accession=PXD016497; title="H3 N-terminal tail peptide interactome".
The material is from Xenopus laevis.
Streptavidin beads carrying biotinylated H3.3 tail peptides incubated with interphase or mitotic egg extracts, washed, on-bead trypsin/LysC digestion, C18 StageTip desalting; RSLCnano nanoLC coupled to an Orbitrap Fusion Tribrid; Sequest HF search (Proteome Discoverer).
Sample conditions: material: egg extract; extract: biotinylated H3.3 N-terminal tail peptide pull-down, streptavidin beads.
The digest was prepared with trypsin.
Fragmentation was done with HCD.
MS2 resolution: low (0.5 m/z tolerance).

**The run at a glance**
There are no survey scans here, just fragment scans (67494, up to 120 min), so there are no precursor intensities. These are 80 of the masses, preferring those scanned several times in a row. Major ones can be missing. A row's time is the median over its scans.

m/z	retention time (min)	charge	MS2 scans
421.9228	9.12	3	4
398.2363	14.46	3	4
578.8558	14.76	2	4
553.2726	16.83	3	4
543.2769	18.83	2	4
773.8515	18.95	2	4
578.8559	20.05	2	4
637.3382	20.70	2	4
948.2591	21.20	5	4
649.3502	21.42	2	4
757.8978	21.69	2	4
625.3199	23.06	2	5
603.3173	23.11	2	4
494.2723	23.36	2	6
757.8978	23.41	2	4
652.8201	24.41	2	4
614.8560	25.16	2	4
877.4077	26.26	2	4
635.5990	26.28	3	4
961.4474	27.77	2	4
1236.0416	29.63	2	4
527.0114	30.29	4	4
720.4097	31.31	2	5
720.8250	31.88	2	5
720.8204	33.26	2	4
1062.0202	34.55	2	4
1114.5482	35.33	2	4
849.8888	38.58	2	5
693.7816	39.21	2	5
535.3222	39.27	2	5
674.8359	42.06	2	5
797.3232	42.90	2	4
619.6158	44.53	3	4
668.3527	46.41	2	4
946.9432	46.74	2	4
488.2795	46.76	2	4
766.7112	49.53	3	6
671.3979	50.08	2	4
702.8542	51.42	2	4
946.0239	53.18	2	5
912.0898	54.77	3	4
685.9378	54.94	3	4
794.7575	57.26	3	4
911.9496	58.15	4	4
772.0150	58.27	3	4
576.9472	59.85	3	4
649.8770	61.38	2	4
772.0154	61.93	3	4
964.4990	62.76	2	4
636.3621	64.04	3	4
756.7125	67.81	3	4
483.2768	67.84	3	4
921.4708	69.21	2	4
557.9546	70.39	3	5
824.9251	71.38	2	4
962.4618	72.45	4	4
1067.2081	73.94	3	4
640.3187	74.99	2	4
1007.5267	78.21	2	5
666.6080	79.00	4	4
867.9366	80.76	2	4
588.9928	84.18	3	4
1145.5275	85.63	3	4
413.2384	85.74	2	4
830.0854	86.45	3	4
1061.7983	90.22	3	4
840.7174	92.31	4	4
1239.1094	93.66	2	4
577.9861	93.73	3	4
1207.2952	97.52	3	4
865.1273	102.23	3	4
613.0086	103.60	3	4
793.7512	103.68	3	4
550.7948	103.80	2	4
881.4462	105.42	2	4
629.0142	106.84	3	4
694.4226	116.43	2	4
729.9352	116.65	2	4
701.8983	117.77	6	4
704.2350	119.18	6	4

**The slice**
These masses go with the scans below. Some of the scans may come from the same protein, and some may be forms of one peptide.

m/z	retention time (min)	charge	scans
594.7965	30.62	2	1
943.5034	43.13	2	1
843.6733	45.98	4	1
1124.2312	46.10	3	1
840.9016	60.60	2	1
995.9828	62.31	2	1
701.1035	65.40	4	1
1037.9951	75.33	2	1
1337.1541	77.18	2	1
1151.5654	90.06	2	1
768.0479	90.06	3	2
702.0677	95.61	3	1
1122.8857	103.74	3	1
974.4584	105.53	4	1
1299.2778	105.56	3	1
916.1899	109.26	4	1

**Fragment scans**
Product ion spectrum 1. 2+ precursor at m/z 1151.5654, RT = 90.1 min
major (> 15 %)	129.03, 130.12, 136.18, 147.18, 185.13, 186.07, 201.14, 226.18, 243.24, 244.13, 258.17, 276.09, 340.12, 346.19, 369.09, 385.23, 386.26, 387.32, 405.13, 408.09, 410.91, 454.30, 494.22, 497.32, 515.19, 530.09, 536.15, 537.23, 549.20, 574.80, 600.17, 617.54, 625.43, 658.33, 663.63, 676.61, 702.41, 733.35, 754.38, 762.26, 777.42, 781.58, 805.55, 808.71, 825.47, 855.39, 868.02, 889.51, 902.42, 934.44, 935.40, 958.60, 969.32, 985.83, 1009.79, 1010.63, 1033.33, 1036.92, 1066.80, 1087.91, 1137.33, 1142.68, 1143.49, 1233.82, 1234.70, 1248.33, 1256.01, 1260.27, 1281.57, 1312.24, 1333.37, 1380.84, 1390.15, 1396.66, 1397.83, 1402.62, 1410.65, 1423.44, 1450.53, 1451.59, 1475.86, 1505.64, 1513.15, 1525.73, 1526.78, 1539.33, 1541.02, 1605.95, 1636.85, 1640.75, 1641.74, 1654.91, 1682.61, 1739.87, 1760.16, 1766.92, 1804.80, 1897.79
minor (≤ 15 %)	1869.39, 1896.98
Top hit: IGITNYDEYSLVREIMEEK
Estimated confidence: near certain, 99%
Other possibilities: none
Source protein: Talin-1 (XELAEV_18004235mg, A0A974GZT7)
Peak labels:
1142.68	precursor-H2O++
129.03	y1-H2O
136.18	imm(Y)
147.18	y1
536.15	y4
1641.74	y13 13C
1066.80	y17++
1640.75	y13
405.13	y3
385.23	b4
276.09	y2
934.44	y7
1525.73	y12
1397.83	y11 13C
902.42	y14++
1396.66	y11
777.42	b7
1897.79	b16
617.54	y10++
1766.92	b15

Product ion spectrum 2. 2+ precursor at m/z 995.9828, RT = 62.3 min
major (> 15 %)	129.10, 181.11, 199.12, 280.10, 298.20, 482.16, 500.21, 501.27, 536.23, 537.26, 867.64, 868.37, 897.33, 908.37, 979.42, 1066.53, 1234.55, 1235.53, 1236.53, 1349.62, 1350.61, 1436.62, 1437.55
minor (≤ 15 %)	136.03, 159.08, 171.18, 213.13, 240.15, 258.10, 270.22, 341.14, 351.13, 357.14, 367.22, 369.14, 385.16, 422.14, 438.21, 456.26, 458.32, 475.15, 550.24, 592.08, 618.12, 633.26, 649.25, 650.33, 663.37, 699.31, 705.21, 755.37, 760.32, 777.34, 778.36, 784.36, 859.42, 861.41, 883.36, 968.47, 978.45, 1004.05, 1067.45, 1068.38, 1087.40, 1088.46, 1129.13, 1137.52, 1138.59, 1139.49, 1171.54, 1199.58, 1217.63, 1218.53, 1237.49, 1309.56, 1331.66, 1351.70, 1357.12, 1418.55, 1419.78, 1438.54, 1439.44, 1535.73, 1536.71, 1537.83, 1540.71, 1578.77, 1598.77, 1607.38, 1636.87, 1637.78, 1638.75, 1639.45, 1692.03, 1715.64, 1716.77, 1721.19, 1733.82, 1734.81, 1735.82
Top hit: SAVPTVSDPASAMQLGQCTK
Estimated confidence: near certain, 99%
Other possibilities: none
Source protein: Talin-1 (XELAEV_18004235mg, A0A974GZT7)
Peak labels:
1234.55	y12
1235.53	y12 13C
867.64	y17++
1436.62	y14
1437.55	y14 13C
536.23	y5
129.10	y1-H2O
1349.62	y13
1066.53	y10
908.37	y8
979.42	y9
649.25	y6
258.10	b3
159.08	b2
618.12	y12++
1535.73	y15
1067.45	y10 13C
438.21	b5-H2O
777.34	y7
1733.82	y17
1536.71	y15 13C
456.26	b5
351.13	y3
1217.63	y12-NH3
1137.52	y11
760.32	y7-NH3
240.15	b3-H2O
1418.55	y14-H2O
1218.53	y12-NH3 13C
1331.66	y13-H2O
1636.87	y16

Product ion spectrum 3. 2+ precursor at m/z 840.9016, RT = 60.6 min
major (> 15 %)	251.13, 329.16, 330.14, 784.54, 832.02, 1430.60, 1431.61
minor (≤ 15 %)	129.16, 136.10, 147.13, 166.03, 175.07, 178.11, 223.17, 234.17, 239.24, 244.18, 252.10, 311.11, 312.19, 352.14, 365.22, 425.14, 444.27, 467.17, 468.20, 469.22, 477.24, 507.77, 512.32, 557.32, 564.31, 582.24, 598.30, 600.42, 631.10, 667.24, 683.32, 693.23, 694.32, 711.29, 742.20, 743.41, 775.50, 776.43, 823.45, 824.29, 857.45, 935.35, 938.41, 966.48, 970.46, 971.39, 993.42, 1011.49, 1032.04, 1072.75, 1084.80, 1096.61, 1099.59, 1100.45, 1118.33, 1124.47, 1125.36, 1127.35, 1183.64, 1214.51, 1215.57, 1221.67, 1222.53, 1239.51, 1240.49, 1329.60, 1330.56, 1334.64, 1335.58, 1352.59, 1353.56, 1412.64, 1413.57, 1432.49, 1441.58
Top hit: LHTDDELNWLDPGR
Estimated confidence: near certain, 99%
Other possibilities: none
Source protein: Talin-1 (XELAEV_18004235mg, A0A974GZT7)
Peak labels:
329.16	y3
251.13	b2
1430.60	y12
832.02	precursor-H2O++
784.54	y13++
775.50	y13-H2O++
223.17	a2
1329.60	y11
175.07	y1
1352.59	b11
312.19	y3-NH3
444.27	y4
1353.56	b11 13C
1330.56	y11 13C
743.41	y6
352.14	b3
970.46	y8
1335.58	b11-NH3
1413.57	y12-NH3
857.45	y7
1412.64	y12-H2O
711.29	b6
1334.64	b11-H2O
1099.59	y9
557.32	y5
1214.51	y10
1124.47	b9
938.41	b8
467.17	b4
693.23	b6-H2O
582.24	b5
311.11	y3-H2O
971.39	y8 13C
564.31	b5-H2O
683.32	a6

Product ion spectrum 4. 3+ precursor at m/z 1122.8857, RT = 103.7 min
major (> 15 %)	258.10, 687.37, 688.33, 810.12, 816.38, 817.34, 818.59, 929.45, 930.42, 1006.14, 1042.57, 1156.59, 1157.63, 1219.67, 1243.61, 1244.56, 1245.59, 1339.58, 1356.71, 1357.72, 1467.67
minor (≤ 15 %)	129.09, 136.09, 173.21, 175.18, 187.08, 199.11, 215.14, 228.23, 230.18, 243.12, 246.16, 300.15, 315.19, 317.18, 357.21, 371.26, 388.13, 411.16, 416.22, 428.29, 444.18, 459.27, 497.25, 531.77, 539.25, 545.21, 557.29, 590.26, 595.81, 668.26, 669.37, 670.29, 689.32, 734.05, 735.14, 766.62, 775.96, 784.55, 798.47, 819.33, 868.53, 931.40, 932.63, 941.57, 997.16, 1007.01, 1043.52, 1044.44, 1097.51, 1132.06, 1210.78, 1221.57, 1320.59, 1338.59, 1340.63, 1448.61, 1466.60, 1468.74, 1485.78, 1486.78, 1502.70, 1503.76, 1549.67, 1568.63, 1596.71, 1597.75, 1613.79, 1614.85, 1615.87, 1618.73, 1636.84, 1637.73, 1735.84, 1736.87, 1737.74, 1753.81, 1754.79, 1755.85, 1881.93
Top hit: EGISQEALHNQMQTSVQEISNLIEPMAAAAR
Estimated confidence: near certain, 98%
Other possibilities: none
Source protein: a variant or close relative of Talin-1 (XELAEV_18004235mg, A0A974GZT7)
Peak labels:
687.37	y7
929.45	y9
816.38	y8
1243.61	y12
930.42	y9 13C
1244.56	y12 13C
1156.59	y11
817.34	y8 13C
688.33	y7 13C
1042.57	y10
1006.14	b18++ or y19-H2O++
1356.71	y13
1157.63	y11 13C
1357.72	y13 13C
258.10	b5++
1219.67	b22++
1467.67	y14-H2O
868.53	b16-H2O++
997.16	b18-H2O++
371.26	y4-NH3
1485.78	y14
1043.52	y10 13C
1338.59	b12
734.05	b13++
784.55	b14++
941.57	b17++
1210.78	b22-H2O++
1466.60	b13
819.33	b15-NH3++ or b15-H2O++
317.18	y3
175.18	y1
670.29	y7-NH3 or b12++
1613.79	y15
388.13	y4
1097.51	b20-NH3++ or b20-H2O++
246.16	y2
1486.78	y14 13C
669.37	y7-H2O
459.27	y5
230.18	y5++
300.15	b3
590.26	y6
187.08	b2
1320.59	b12-H2O
1754.79	b16 13C
1736.87	b16-H2O 13C
1735.84	b16-H2O
1448.61	b13-H2O
1753.81	b16
1549.67	b14-H2O
497.25	b5-H2O
1881.93	b17

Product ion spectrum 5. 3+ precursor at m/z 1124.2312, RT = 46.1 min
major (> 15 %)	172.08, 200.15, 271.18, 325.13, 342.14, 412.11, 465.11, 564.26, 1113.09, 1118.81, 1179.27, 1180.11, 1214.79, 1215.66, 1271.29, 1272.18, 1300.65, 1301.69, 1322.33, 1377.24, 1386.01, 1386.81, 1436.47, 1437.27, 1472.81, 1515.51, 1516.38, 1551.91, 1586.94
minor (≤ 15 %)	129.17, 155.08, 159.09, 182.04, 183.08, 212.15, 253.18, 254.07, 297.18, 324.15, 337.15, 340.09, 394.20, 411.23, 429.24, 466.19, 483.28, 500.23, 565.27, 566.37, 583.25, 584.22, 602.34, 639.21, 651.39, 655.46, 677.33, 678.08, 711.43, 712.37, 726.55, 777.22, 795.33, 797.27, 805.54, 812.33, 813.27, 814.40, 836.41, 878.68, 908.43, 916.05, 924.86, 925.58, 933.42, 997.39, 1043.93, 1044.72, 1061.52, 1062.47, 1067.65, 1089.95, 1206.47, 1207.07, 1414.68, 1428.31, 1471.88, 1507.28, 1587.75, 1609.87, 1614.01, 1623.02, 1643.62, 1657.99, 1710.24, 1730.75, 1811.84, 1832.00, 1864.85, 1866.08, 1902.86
Top hit: QAAASATQTIAAAQNAASSNKNPAAQQQLVQSCK
Estimated confidence: near certain, 99%
Other possibilities: none
Source protein: Talin-1 (XELAEV_18004235mg, A0A974GZT7)
Peak labels:
1214.79	y24++
271.18	b3
465.11	y4
1436.47	y28++
1179.27	y23++
1271.29	y25++
200.15	b2
1300.65	y12
1386.01	y27++
325.13	b4-NH3
1301.69	y12 13C
564.26	y5
1515.51	y30++
342.14	b4
172.08	a2
412.11	b5-NH3
584.22	b7-NH3
254.07	b3-NH3
466.19	y4 13C
1414.68	y13
1471.88	y29++
324.15	b4-H2O
337.15	y3
812.33	b9-H2O
916.05	y17++
583.25	b7-H2O
411.23	b5-H2O
483.28	b6-NH3
933.42	y8
677.33	y6
1043.93	y20++
1061.52	y9
253.18	b3-H2O
925.58	b10-H2O
429.24	b5
1062.47	y9 13C
500.23	b6
129.17	y1-H2O
182.04	b2-H2O
1067.65	b12-H2O
712.37	b8-NH3
997.39	b11-NH3
711.43	b8-H2O
602.34	y11++
1811.84	b20-NH3

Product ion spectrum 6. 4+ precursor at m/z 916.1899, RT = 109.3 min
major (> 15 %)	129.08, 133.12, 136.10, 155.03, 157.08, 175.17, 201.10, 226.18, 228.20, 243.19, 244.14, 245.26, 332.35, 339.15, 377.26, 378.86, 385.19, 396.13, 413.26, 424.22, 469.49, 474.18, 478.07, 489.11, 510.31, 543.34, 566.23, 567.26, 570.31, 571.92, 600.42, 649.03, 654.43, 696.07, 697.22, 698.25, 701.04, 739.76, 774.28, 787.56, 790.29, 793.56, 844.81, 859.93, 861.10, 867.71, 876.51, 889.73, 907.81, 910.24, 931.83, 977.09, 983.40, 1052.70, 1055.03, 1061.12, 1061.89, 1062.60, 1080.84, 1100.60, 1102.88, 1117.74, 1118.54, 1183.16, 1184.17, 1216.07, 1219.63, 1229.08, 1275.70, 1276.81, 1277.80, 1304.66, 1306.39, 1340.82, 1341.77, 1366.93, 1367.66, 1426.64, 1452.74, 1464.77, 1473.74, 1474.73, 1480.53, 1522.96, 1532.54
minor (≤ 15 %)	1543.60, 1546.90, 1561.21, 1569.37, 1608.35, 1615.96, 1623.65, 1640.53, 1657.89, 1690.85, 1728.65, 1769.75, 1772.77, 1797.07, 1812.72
Top hit: GVAANSTDPAVQNAMLECAEDVMDKAGNLIEEAKR picked at isotope +1
Estimated confidence: very likely, 90%
Other possibilities: none
Source protein: a variant or close relative of Talin-1 (XELAEV_18004235mg, A0A974GZT7)
Peak labels:
1183.16	y21++
983.40	b11
129.08	a2
1117.74	y20++
1061.12	y19++
228.20	b3
175.17	y1
787.56	y14++
157.08	b2
1275.70	y23++
1100.60	y10
1474.73	y13
649.03	b14++
385.19	a5
413.26	b5
396.13	b5-NH3
1772.77	b18
1615.96	y30-H2O++

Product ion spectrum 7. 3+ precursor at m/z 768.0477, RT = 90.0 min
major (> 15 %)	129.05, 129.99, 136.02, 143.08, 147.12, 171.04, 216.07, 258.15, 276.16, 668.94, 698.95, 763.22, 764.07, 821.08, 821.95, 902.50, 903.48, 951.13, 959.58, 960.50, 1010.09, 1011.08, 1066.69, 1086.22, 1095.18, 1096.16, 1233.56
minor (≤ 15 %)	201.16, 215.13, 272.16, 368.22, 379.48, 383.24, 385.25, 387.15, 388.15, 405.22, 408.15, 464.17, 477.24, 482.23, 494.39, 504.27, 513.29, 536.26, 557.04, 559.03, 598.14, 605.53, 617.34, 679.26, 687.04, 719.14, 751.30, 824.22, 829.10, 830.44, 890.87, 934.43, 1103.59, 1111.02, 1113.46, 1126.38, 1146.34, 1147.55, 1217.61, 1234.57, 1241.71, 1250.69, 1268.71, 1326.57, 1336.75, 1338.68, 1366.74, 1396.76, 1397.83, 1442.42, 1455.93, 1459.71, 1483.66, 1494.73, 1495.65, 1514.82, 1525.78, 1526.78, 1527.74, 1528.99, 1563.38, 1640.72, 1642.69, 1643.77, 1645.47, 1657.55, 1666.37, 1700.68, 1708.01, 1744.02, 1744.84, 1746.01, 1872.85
The same neutral mass as scan 1, in a different charge state and at about the same time. Recurring here: that scan's y4, y7, y10++, y11, y12, y13, y14++ and y17++.
Top hit: IGITNYDEYSLVREIMEEK
Estimated confidence: near certain, 99%
Other possibilities: none
Source protein: Talin-1 (XELAEV_18004235mg, A0A974GZT7)
Peak labels:
1010.09	y16++
959.58	y15++
1095.18	y18++
821.08	y13++
129.05	y1-H2O
902.50	y14++
276.16	y2
136.02	imm(Y)
171.04	b2
143.08	a2
258.15	y2-H2O
1066.69	y17++
763.22	b13++ or y12++
147.12	y1
698.95	y11++
1233.56	y10
1086.22	y18-H2O++
536.26	y4
387.15	y3-H2O
385.25	b4
405.22	y3
934.43	y7
617.34	y10++
1234.57	y10 13C
1396.76	y11
1640.72	y13
482.23	b5-NH3
1397.83	y11 13C
1525.78	y12
1526.78	y12 13C

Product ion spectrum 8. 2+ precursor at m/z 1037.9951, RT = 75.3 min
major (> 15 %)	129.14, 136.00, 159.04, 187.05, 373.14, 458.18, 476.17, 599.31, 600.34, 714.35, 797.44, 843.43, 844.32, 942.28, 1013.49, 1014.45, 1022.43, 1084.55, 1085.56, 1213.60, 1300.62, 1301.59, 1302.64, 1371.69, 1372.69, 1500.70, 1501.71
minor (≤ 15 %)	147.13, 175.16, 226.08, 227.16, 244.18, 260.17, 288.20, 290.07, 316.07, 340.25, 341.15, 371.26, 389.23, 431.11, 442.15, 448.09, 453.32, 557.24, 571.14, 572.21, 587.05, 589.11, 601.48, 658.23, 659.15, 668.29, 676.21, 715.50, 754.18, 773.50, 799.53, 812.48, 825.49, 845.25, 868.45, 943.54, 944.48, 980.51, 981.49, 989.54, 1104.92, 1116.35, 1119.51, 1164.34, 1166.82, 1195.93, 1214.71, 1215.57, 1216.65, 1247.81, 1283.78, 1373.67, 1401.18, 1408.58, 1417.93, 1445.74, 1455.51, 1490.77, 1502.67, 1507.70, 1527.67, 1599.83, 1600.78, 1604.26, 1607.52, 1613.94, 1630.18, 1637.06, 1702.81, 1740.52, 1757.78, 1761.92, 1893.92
Top hit: SVEGCVEASEAAVEDPELLK
Estimated confidence: near certain, 98%
Other possibilities: none
Source protein: Talin-1 (XELAEV_18004235mg, A0A974GZT7)
Peak labels:
599.31	y5
600.34	y5 13C
1300.62	y12
1301.59	y12 13C
1013.49	y9
187.05	b2
1084.55	y10
1371.69	y13
129.14	y1-H2O
1372.69	y13 13C
458.18	b5-H2O
1501.71	y14 13C
843.43	y7
714.35	y6
1213.60	y11
1085.56	y10 13C
373.14	b4 or y3
159.04	a2
1500.70	y14
476.17	b5
1214.71	y11 13C
147.13	y1
557.24	b6-H2O
825.49	y7-H2O
316.07	b3
448.09	a5
288.20	a3
260.17	y2
676.21	a7
715.50	y6 13C
1599.83	y15
1600.78	y15 13C

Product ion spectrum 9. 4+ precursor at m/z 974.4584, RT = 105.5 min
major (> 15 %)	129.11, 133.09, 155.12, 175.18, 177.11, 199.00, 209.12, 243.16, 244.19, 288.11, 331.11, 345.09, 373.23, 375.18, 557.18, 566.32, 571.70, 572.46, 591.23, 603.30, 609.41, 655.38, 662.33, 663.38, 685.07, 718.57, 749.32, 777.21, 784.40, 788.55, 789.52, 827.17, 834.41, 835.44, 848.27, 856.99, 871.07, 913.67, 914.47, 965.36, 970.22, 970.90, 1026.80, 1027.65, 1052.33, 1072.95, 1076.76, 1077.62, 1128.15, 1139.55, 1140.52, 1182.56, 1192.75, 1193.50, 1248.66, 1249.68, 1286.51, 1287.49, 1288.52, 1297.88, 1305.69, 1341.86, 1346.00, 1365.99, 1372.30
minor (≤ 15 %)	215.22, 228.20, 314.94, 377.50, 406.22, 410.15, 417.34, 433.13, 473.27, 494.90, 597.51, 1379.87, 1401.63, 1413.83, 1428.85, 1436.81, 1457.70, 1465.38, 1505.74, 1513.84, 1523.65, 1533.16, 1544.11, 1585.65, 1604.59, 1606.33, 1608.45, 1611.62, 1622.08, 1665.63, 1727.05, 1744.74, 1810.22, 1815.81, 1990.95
Top hit: HASGGPPTGRYDQATDTILNVTENIFSSMGDAGEMVR
Estimated confidence: near certain, 99%
Other possibilities: none
Source protein: Talin-1 (XELAEV_18004235mg, A0A974GZT7)
Peak labels:
913.67	b18++
834.41	y8
1076.76	b21++
856.99	b17++
1286.51	y12
1248.66	b24++
1139.55	y11
835.44	y8 13C
662.33	y6
1052.33	y10
609.41	b18+++
965.36	y9
591.23	y5
209.12	b2
1182.56	b23-H2O++
175.18	y1
685.07	b20+++
663.38	y6 13C
777.21	y7
177.11	b4++
749.32	b15++
410.15	b5
1513.84	y14
1611.62	b16
1608.45	b31-H2O++

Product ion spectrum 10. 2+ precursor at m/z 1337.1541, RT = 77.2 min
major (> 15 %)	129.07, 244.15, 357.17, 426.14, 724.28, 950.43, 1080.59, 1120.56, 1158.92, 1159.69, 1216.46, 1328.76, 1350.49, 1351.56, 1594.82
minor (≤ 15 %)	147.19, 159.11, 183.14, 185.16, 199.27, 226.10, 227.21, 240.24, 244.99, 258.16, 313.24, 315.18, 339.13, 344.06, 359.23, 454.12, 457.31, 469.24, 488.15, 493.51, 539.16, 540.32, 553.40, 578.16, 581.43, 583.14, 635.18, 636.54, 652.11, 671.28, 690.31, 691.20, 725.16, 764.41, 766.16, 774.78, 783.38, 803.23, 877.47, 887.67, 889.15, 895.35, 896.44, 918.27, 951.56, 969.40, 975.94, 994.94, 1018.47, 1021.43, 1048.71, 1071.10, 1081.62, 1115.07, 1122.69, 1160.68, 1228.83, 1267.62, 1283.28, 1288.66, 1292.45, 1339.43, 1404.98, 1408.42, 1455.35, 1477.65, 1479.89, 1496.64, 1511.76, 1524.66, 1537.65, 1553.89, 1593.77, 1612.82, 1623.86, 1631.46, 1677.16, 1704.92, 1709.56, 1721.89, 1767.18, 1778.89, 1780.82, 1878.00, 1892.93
Top hit: EKVPEAQIGQPNDFGLFLSDEDPK
Estimated confidence: near certain, 99%
Other possibilities: none
Source protein: Talin-1 (XELAEV_18004235mg, A0A974GZT7)
Peak labels:
244.15	y2
357.17	b3
1120.56	y10
950.43	y8
1080.59	b10
129.07	y1-H2O
226.10	y2-H2O
690.31	y6
488.15	y4
1721.89	y15
1081.62	b10 13C
1593.77	y14
147.19	y1
258.16	b2
1267.62	y11
877.47	b8-H2O
240.24	b2-H2O
1553.89	b14
359.23	y3
1778.89	y16
764.41	b7-H2O
951.56	y8 13C
339.13	b3-H2O
691.20	y6 13C
1496.64	y13

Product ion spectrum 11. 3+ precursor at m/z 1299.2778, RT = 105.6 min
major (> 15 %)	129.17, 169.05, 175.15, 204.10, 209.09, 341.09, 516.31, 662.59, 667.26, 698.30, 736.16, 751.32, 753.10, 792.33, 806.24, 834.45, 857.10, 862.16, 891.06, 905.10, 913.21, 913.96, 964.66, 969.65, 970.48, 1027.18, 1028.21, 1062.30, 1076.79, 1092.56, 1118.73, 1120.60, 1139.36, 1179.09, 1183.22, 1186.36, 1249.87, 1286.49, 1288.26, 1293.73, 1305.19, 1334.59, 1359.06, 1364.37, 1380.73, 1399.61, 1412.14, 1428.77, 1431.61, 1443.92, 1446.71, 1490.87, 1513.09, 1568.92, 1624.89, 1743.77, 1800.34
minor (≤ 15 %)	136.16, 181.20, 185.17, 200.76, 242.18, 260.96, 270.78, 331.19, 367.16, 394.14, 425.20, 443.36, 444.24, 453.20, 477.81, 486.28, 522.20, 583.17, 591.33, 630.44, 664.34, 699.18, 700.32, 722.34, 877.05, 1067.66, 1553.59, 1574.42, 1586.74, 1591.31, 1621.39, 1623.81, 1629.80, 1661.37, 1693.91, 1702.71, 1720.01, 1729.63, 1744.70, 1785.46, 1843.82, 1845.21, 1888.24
Top hit: HASGGPPTGRYDQATDTILNVTENIFSSMGDAGEMVR picked at isotope +1
Estimated confidence: very likely, 90%
Other possibilities: none
Source protein: Talin-1 (XELAEV_18004235mg, A0A974GZT7)
Peak labels:
1076.79	b21++
1027.18	b20++
857.10	b17++
1286.49	y12
1305.19	b25++
209.09	b2
1139.36	y11
1399.61	y13
516.31	y4-H2O
1743.77	y16
1800.34	y34++
175.15	y1
698.30	b14++
834.45	y8
806.24	b16++
591.33	y5
181.20	a2
1067.66	b21-H2O++
1744.70	y16 13C
136.16	imm(Y)
1843.82	y35++

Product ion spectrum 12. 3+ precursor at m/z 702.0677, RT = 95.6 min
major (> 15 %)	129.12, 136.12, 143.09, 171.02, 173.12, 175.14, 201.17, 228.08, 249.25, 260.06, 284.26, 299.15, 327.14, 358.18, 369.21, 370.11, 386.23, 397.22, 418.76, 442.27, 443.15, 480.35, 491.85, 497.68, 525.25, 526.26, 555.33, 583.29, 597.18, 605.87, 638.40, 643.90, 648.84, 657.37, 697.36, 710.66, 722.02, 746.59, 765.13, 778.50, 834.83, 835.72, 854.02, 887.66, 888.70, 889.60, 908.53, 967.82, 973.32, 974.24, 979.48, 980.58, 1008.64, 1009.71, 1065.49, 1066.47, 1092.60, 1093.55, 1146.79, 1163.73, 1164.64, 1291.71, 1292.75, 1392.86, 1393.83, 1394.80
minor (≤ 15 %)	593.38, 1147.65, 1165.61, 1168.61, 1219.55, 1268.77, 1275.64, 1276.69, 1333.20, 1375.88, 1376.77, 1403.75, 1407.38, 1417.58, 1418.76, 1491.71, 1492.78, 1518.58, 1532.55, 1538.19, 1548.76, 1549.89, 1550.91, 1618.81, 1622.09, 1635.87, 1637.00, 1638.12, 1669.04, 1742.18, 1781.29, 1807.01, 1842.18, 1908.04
Top hit: AVGVAASGVTQALNNLLQHIK
Estimated confidence: near certain, 99%
Other possibilities: none
Source protein: Talin-1 (XELAEV_18004235mg, A0A974GZT7)
Peak labels:
143.09	a2
228.08	b3
129.12	y1-H2O
171.02	b2
1163.73	y10
638.40	y5
1092.60	y9
525.25	y4
1393.83	y12 13C
854.02	y16++
889.60	y17++
1392.86	y12
1093.55	y9 13C
1164.64	y10 13C
397.22	y3
979.48	y8
746.59	y13++
967.82	y19++
260.06	y2
697.36	y12++
497.68	b12-H2O++
980.58	y8 13C
1291.71	y11
327.14	b4
1292.75	y11 13C
593.38	y17+++
1491.71	y13
1492.78	y13 13C
1549.89	y14 13C
1548.76	y14
1618.81	y15-NH3
1637.00	y15 13C
1635.87	y15

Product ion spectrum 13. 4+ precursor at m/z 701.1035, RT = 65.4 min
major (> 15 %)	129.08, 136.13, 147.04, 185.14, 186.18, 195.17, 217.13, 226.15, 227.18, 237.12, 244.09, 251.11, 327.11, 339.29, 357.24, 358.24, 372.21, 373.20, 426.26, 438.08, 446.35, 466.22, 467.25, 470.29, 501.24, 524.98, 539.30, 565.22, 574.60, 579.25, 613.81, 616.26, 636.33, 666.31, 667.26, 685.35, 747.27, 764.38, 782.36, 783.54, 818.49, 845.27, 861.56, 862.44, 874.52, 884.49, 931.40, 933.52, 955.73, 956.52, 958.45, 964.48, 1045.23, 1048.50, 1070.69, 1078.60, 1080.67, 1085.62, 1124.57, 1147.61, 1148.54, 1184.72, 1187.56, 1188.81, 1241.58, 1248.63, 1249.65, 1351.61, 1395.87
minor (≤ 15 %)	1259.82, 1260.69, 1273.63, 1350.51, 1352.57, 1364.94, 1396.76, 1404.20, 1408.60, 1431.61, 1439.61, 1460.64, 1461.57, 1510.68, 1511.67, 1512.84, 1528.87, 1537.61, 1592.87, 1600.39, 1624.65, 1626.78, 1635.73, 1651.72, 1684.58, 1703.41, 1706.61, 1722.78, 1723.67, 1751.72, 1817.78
Relative to scan 10, this peptide measures about 128.09 Da heavier. The peaks in common include scan 10's b3, b10 and y1. Moved by the same mass: scan 10's y2 to 372.21 (y3 here), y4 to 616.26 (y5 here), y6 to 818.49 (y7 here), y8 to 1078.60 (y9 here), y10 to 1248.63 (y11 here).
Top hit: EKVPEAQIGQPNDFGLFLSDEDPKK
Estimated confidence: near certain, 99%
Other possibilities: none
Source protein: Talin-1 (XELAEV_18004235mg, A0A974GZT7)
Peak labels:
861.56	y15++
372.21	y3
129.08	y1-H2O
466.22	y12+++ or y8++
616.26	y5
818.49	y7
244.09	y4++
147.04	y1
357.24	b3
1078.60	y9
764.38	b7-H2O
931.40	y8
783.54	y21+++
782.36	b7
1080.67	b10
636.33	b6-H2O or y17+++
574.60	y15+++
565.22	b5-H2O
339.29	b3-H2O
470.29	y4-NH3
1248.63	y11
1395.87	y12
1396.76	y12 13C
1273.63	b12-H2O
1510.68	y13
1511.67	y13 13C
1624.65	y14
1592.87	b15-H2O

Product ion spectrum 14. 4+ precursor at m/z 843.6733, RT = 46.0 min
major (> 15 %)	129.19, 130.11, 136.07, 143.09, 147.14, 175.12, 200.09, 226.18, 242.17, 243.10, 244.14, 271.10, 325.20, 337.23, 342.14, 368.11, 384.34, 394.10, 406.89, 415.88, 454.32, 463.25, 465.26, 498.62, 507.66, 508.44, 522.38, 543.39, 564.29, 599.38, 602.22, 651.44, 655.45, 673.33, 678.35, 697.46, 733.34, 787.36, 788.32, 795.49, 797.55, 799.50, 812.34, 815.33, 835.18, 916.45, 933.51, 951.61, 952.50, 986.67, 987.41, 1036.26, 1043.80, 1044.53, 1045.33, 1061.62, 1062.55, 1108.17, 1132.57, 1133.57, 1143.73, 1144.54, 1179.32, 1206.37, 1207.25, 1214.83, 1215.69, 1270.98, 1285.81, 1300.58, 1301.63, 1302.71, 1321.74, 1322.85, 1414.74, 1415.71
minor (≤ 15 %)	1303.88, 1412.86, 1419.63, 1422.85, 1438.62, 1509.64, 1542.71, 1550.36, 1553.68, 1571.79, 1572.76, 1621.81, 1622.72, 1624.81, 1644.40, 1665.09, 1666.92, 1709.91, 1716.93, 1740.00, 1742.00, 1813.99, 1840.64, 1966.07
Top hit: QAAASATQTIAAAQNAASSNKNPAAQQQLVQSCK picked at isotope +1
Estimated confidence: likely, 65%
Other possibilities: QAAASATQTIAAAQNAASSNKNPAAQ[+0.9840]QQLVQSCK - long shot, 5%; something else - long shot, 30%
Source protein: Talin-1 (XELAEV_18004235mg, A0A974GZT7), if the peptide is right
Peak labels (best match):
1214.83	y24++
1300.58	y12
129.19	y1-H2O
465.26	y4
951.61	y18++
1301.63	y12 13C
200.09	b2
1179.32	y23++
1061.62	y9
1143.73	y22++
1132.57	y10
987.41	y19++
1036.26	b22++
1108.17	y21++
342.14	b4
1062.55	y9 13C
933.51	y8
1133.57	y10 13C
337.23	y3
271.10	b3
564.29	y5
147.14	y1
1414.74	y13
1270.98	y25++
136.07	b3++
602.22	y11++
1321.74	y26++
1813.99	y17-NH3
1542.71	y14
1621.81	y33++

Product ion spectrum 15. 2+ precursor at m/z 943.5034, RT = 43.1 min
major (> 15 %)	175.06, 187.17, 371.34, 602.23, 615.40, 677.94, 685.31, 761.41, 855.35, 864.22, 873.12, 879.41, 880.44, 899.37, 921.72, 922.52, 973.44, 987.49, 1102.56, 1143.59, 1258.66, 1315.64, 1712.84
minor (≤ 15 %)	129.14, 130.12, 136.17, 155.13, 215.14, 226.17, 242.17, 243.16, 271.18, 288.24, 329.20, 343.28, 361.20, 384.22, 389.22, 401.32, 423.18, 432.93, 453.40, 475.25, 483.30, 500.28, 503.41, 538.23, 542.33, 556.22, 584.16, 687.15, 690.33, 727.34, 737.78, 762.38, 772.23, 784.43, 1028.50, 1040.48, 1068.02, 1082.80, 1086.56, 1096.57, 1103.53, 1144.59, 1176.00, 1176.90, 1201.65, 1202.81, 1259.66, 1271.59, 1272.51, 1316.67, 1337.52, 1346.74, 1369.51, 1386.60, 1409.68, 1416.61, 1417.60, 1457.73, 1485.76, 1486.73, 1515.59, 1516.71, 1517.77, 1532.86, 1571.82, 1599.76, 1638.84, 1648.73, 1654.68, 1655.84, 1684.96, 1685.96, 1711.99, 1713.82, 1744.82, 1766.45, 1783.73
Top hit: TLREQGVDENETLLLR
Estimated confidence: near certain, 99%
Other possibilities: none
Source protein: Talin-1 (XELAEV_18004235mg, A0A974GZT7)
Peak labels:
175.06	y1
987.49	y8
899.37	b8
1258.66	y11
187.17	a2
615.40	y5
1102.56	y9
371.34	b3
685.31	b6
271.18	y2-NH3
1259.66	y11 13C
784.43	b7
384.22	y3-NH3
1515.59	y13
215.14	b2
727.34	y6-NH3
1028.50	b9
500.28	b4
343.28	a3
483.30	b4-NH3
288.24	y2
1271.59	b11
1711.99	b15
1103.53	y9 13C
1516.71	y13 13C
1386.60	y12
1201.65	y10
401.32	y3
1485.76	b13
1457.73	a13

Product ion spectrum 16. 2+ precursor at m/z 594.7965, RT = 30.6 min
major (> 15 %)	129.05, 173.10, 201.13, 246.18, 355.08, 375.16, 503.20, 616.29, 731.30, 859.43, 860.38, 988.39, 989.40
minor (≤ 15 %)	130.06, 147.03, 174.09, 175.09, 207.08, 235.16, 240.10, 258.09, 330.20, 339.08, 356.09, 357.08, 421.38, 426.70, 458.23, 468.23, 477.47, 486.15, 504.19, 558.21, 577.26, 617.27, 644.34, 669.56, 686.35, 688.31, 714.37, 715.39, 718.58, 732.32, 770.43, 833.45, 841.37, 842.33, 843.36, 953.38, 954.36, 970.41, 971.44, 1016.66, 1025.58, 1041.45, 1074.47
Top hit: SLEQDLQEAR
Estimated confidence: near certain, 99%
Other possibilities: none
Source protein: a variant or close relative of Talin-1 (XELAEV_18004235mg, A0A974GZT7)
Peak labels:
173.10	a2
988.39	y8
201.13	b2
989.40	y8 13C
731.30	y6
859.43	y7
503.20	y4
616.29	y5
375.16	y3
246.18	y2
175.09	y1
732.32	y6 13C
486.15	y4-NH3
842.33	y7-NH3
971.44	y8-NH3
617.27	y5 13C
421.38	y7-H2O++
970.41	y8-H2O
330.20	b3
841.37	y7-H2O
504.19	y4 13C
686.35	b6
714.37	y6-NH3
843.36	y7-NH3 13C
458.23	b4

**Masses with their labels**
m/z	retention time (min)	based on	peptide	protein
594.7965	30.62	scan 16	SLEQDLQEAR	a variant or close relative of Talin-1 (A0A974GZT7)
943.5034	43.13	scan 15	TLREQGVDENETLLLR	Talin-1 (A0A974GZT7)
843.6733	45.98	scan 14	QAAASATQTIAAAQNAASSNKNPAAQQQLVQSCK picked at isotope +1 (uncertain)	Talin-1 (A0A974GZT7), if the peptide is right
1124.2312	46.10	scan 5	QAAASATQTIAAAQNAASSNKNPAAQQQLVQSCK	Talin-1 (A0A974GZT7)
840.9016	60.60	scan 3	LHTDDELNWLDPGR	Talin-1 (A0A974GZT7)
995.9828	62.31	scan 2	SAVPTVSDPASAMQLGQCTK	Talin-1 (A0A974GZT7)
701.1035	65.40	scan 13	EKVPEAQIGQPNDFGLFLSDEDPKK	Talin-1 (A0A974GZT7)
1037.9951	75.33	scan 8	SVEGCVEASEAAVEDPELLK	Talin-1 (A0A974GZT7)
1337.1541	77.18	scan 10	EKVPEAQIGQPNDFGLFLSDEDPK	Talin-1 (A0A974GZT7)
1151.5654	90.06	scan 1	IGITNYDEYSLVREIMEEK	Talin-1 (A0A974GZT7)
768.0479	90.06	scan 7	IGITNYDEYSLVREIMEEK	Talin-1 (A0A974GZT7)
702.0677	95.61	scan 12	AVGVAASGVTQALNNLLQHIK	Talin-1 (A0A974GZT7)
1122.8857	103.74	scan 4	EGISQEALHNQMQTSVQEISNLIEPMAAAAR	a variant or close relative of Talin-1 (A0A974GZT7)
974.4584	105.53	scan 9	HASGGPPTGRYDQATDTILNVTENIFSSMGDAGEMVR	Talin-1 (A0A974GZT7)
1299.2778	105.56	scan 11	HASGGPPTGRYDQATDTILNVTENIFSSMGDAGEMVR picked at isotope +1	Talin-1 (A0A974GZT7)
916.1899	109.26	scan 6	GVAANSTDPAVQNAMLECAEDVMDKAGNLIEEAKR picked at isotope +1	a variant or close relative of Talin-1 (A0A974GZT7)

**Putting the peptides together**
- Scans 1, 2, 3, 4, 5, 6, 7, 8, 9, 10, 11, 12, 13, 15 and 16: 13 peptides of Talin-1 (XELAEV_18004235mg, A0A974GZT7) or of its close relatives. Scan 14 may belong here too.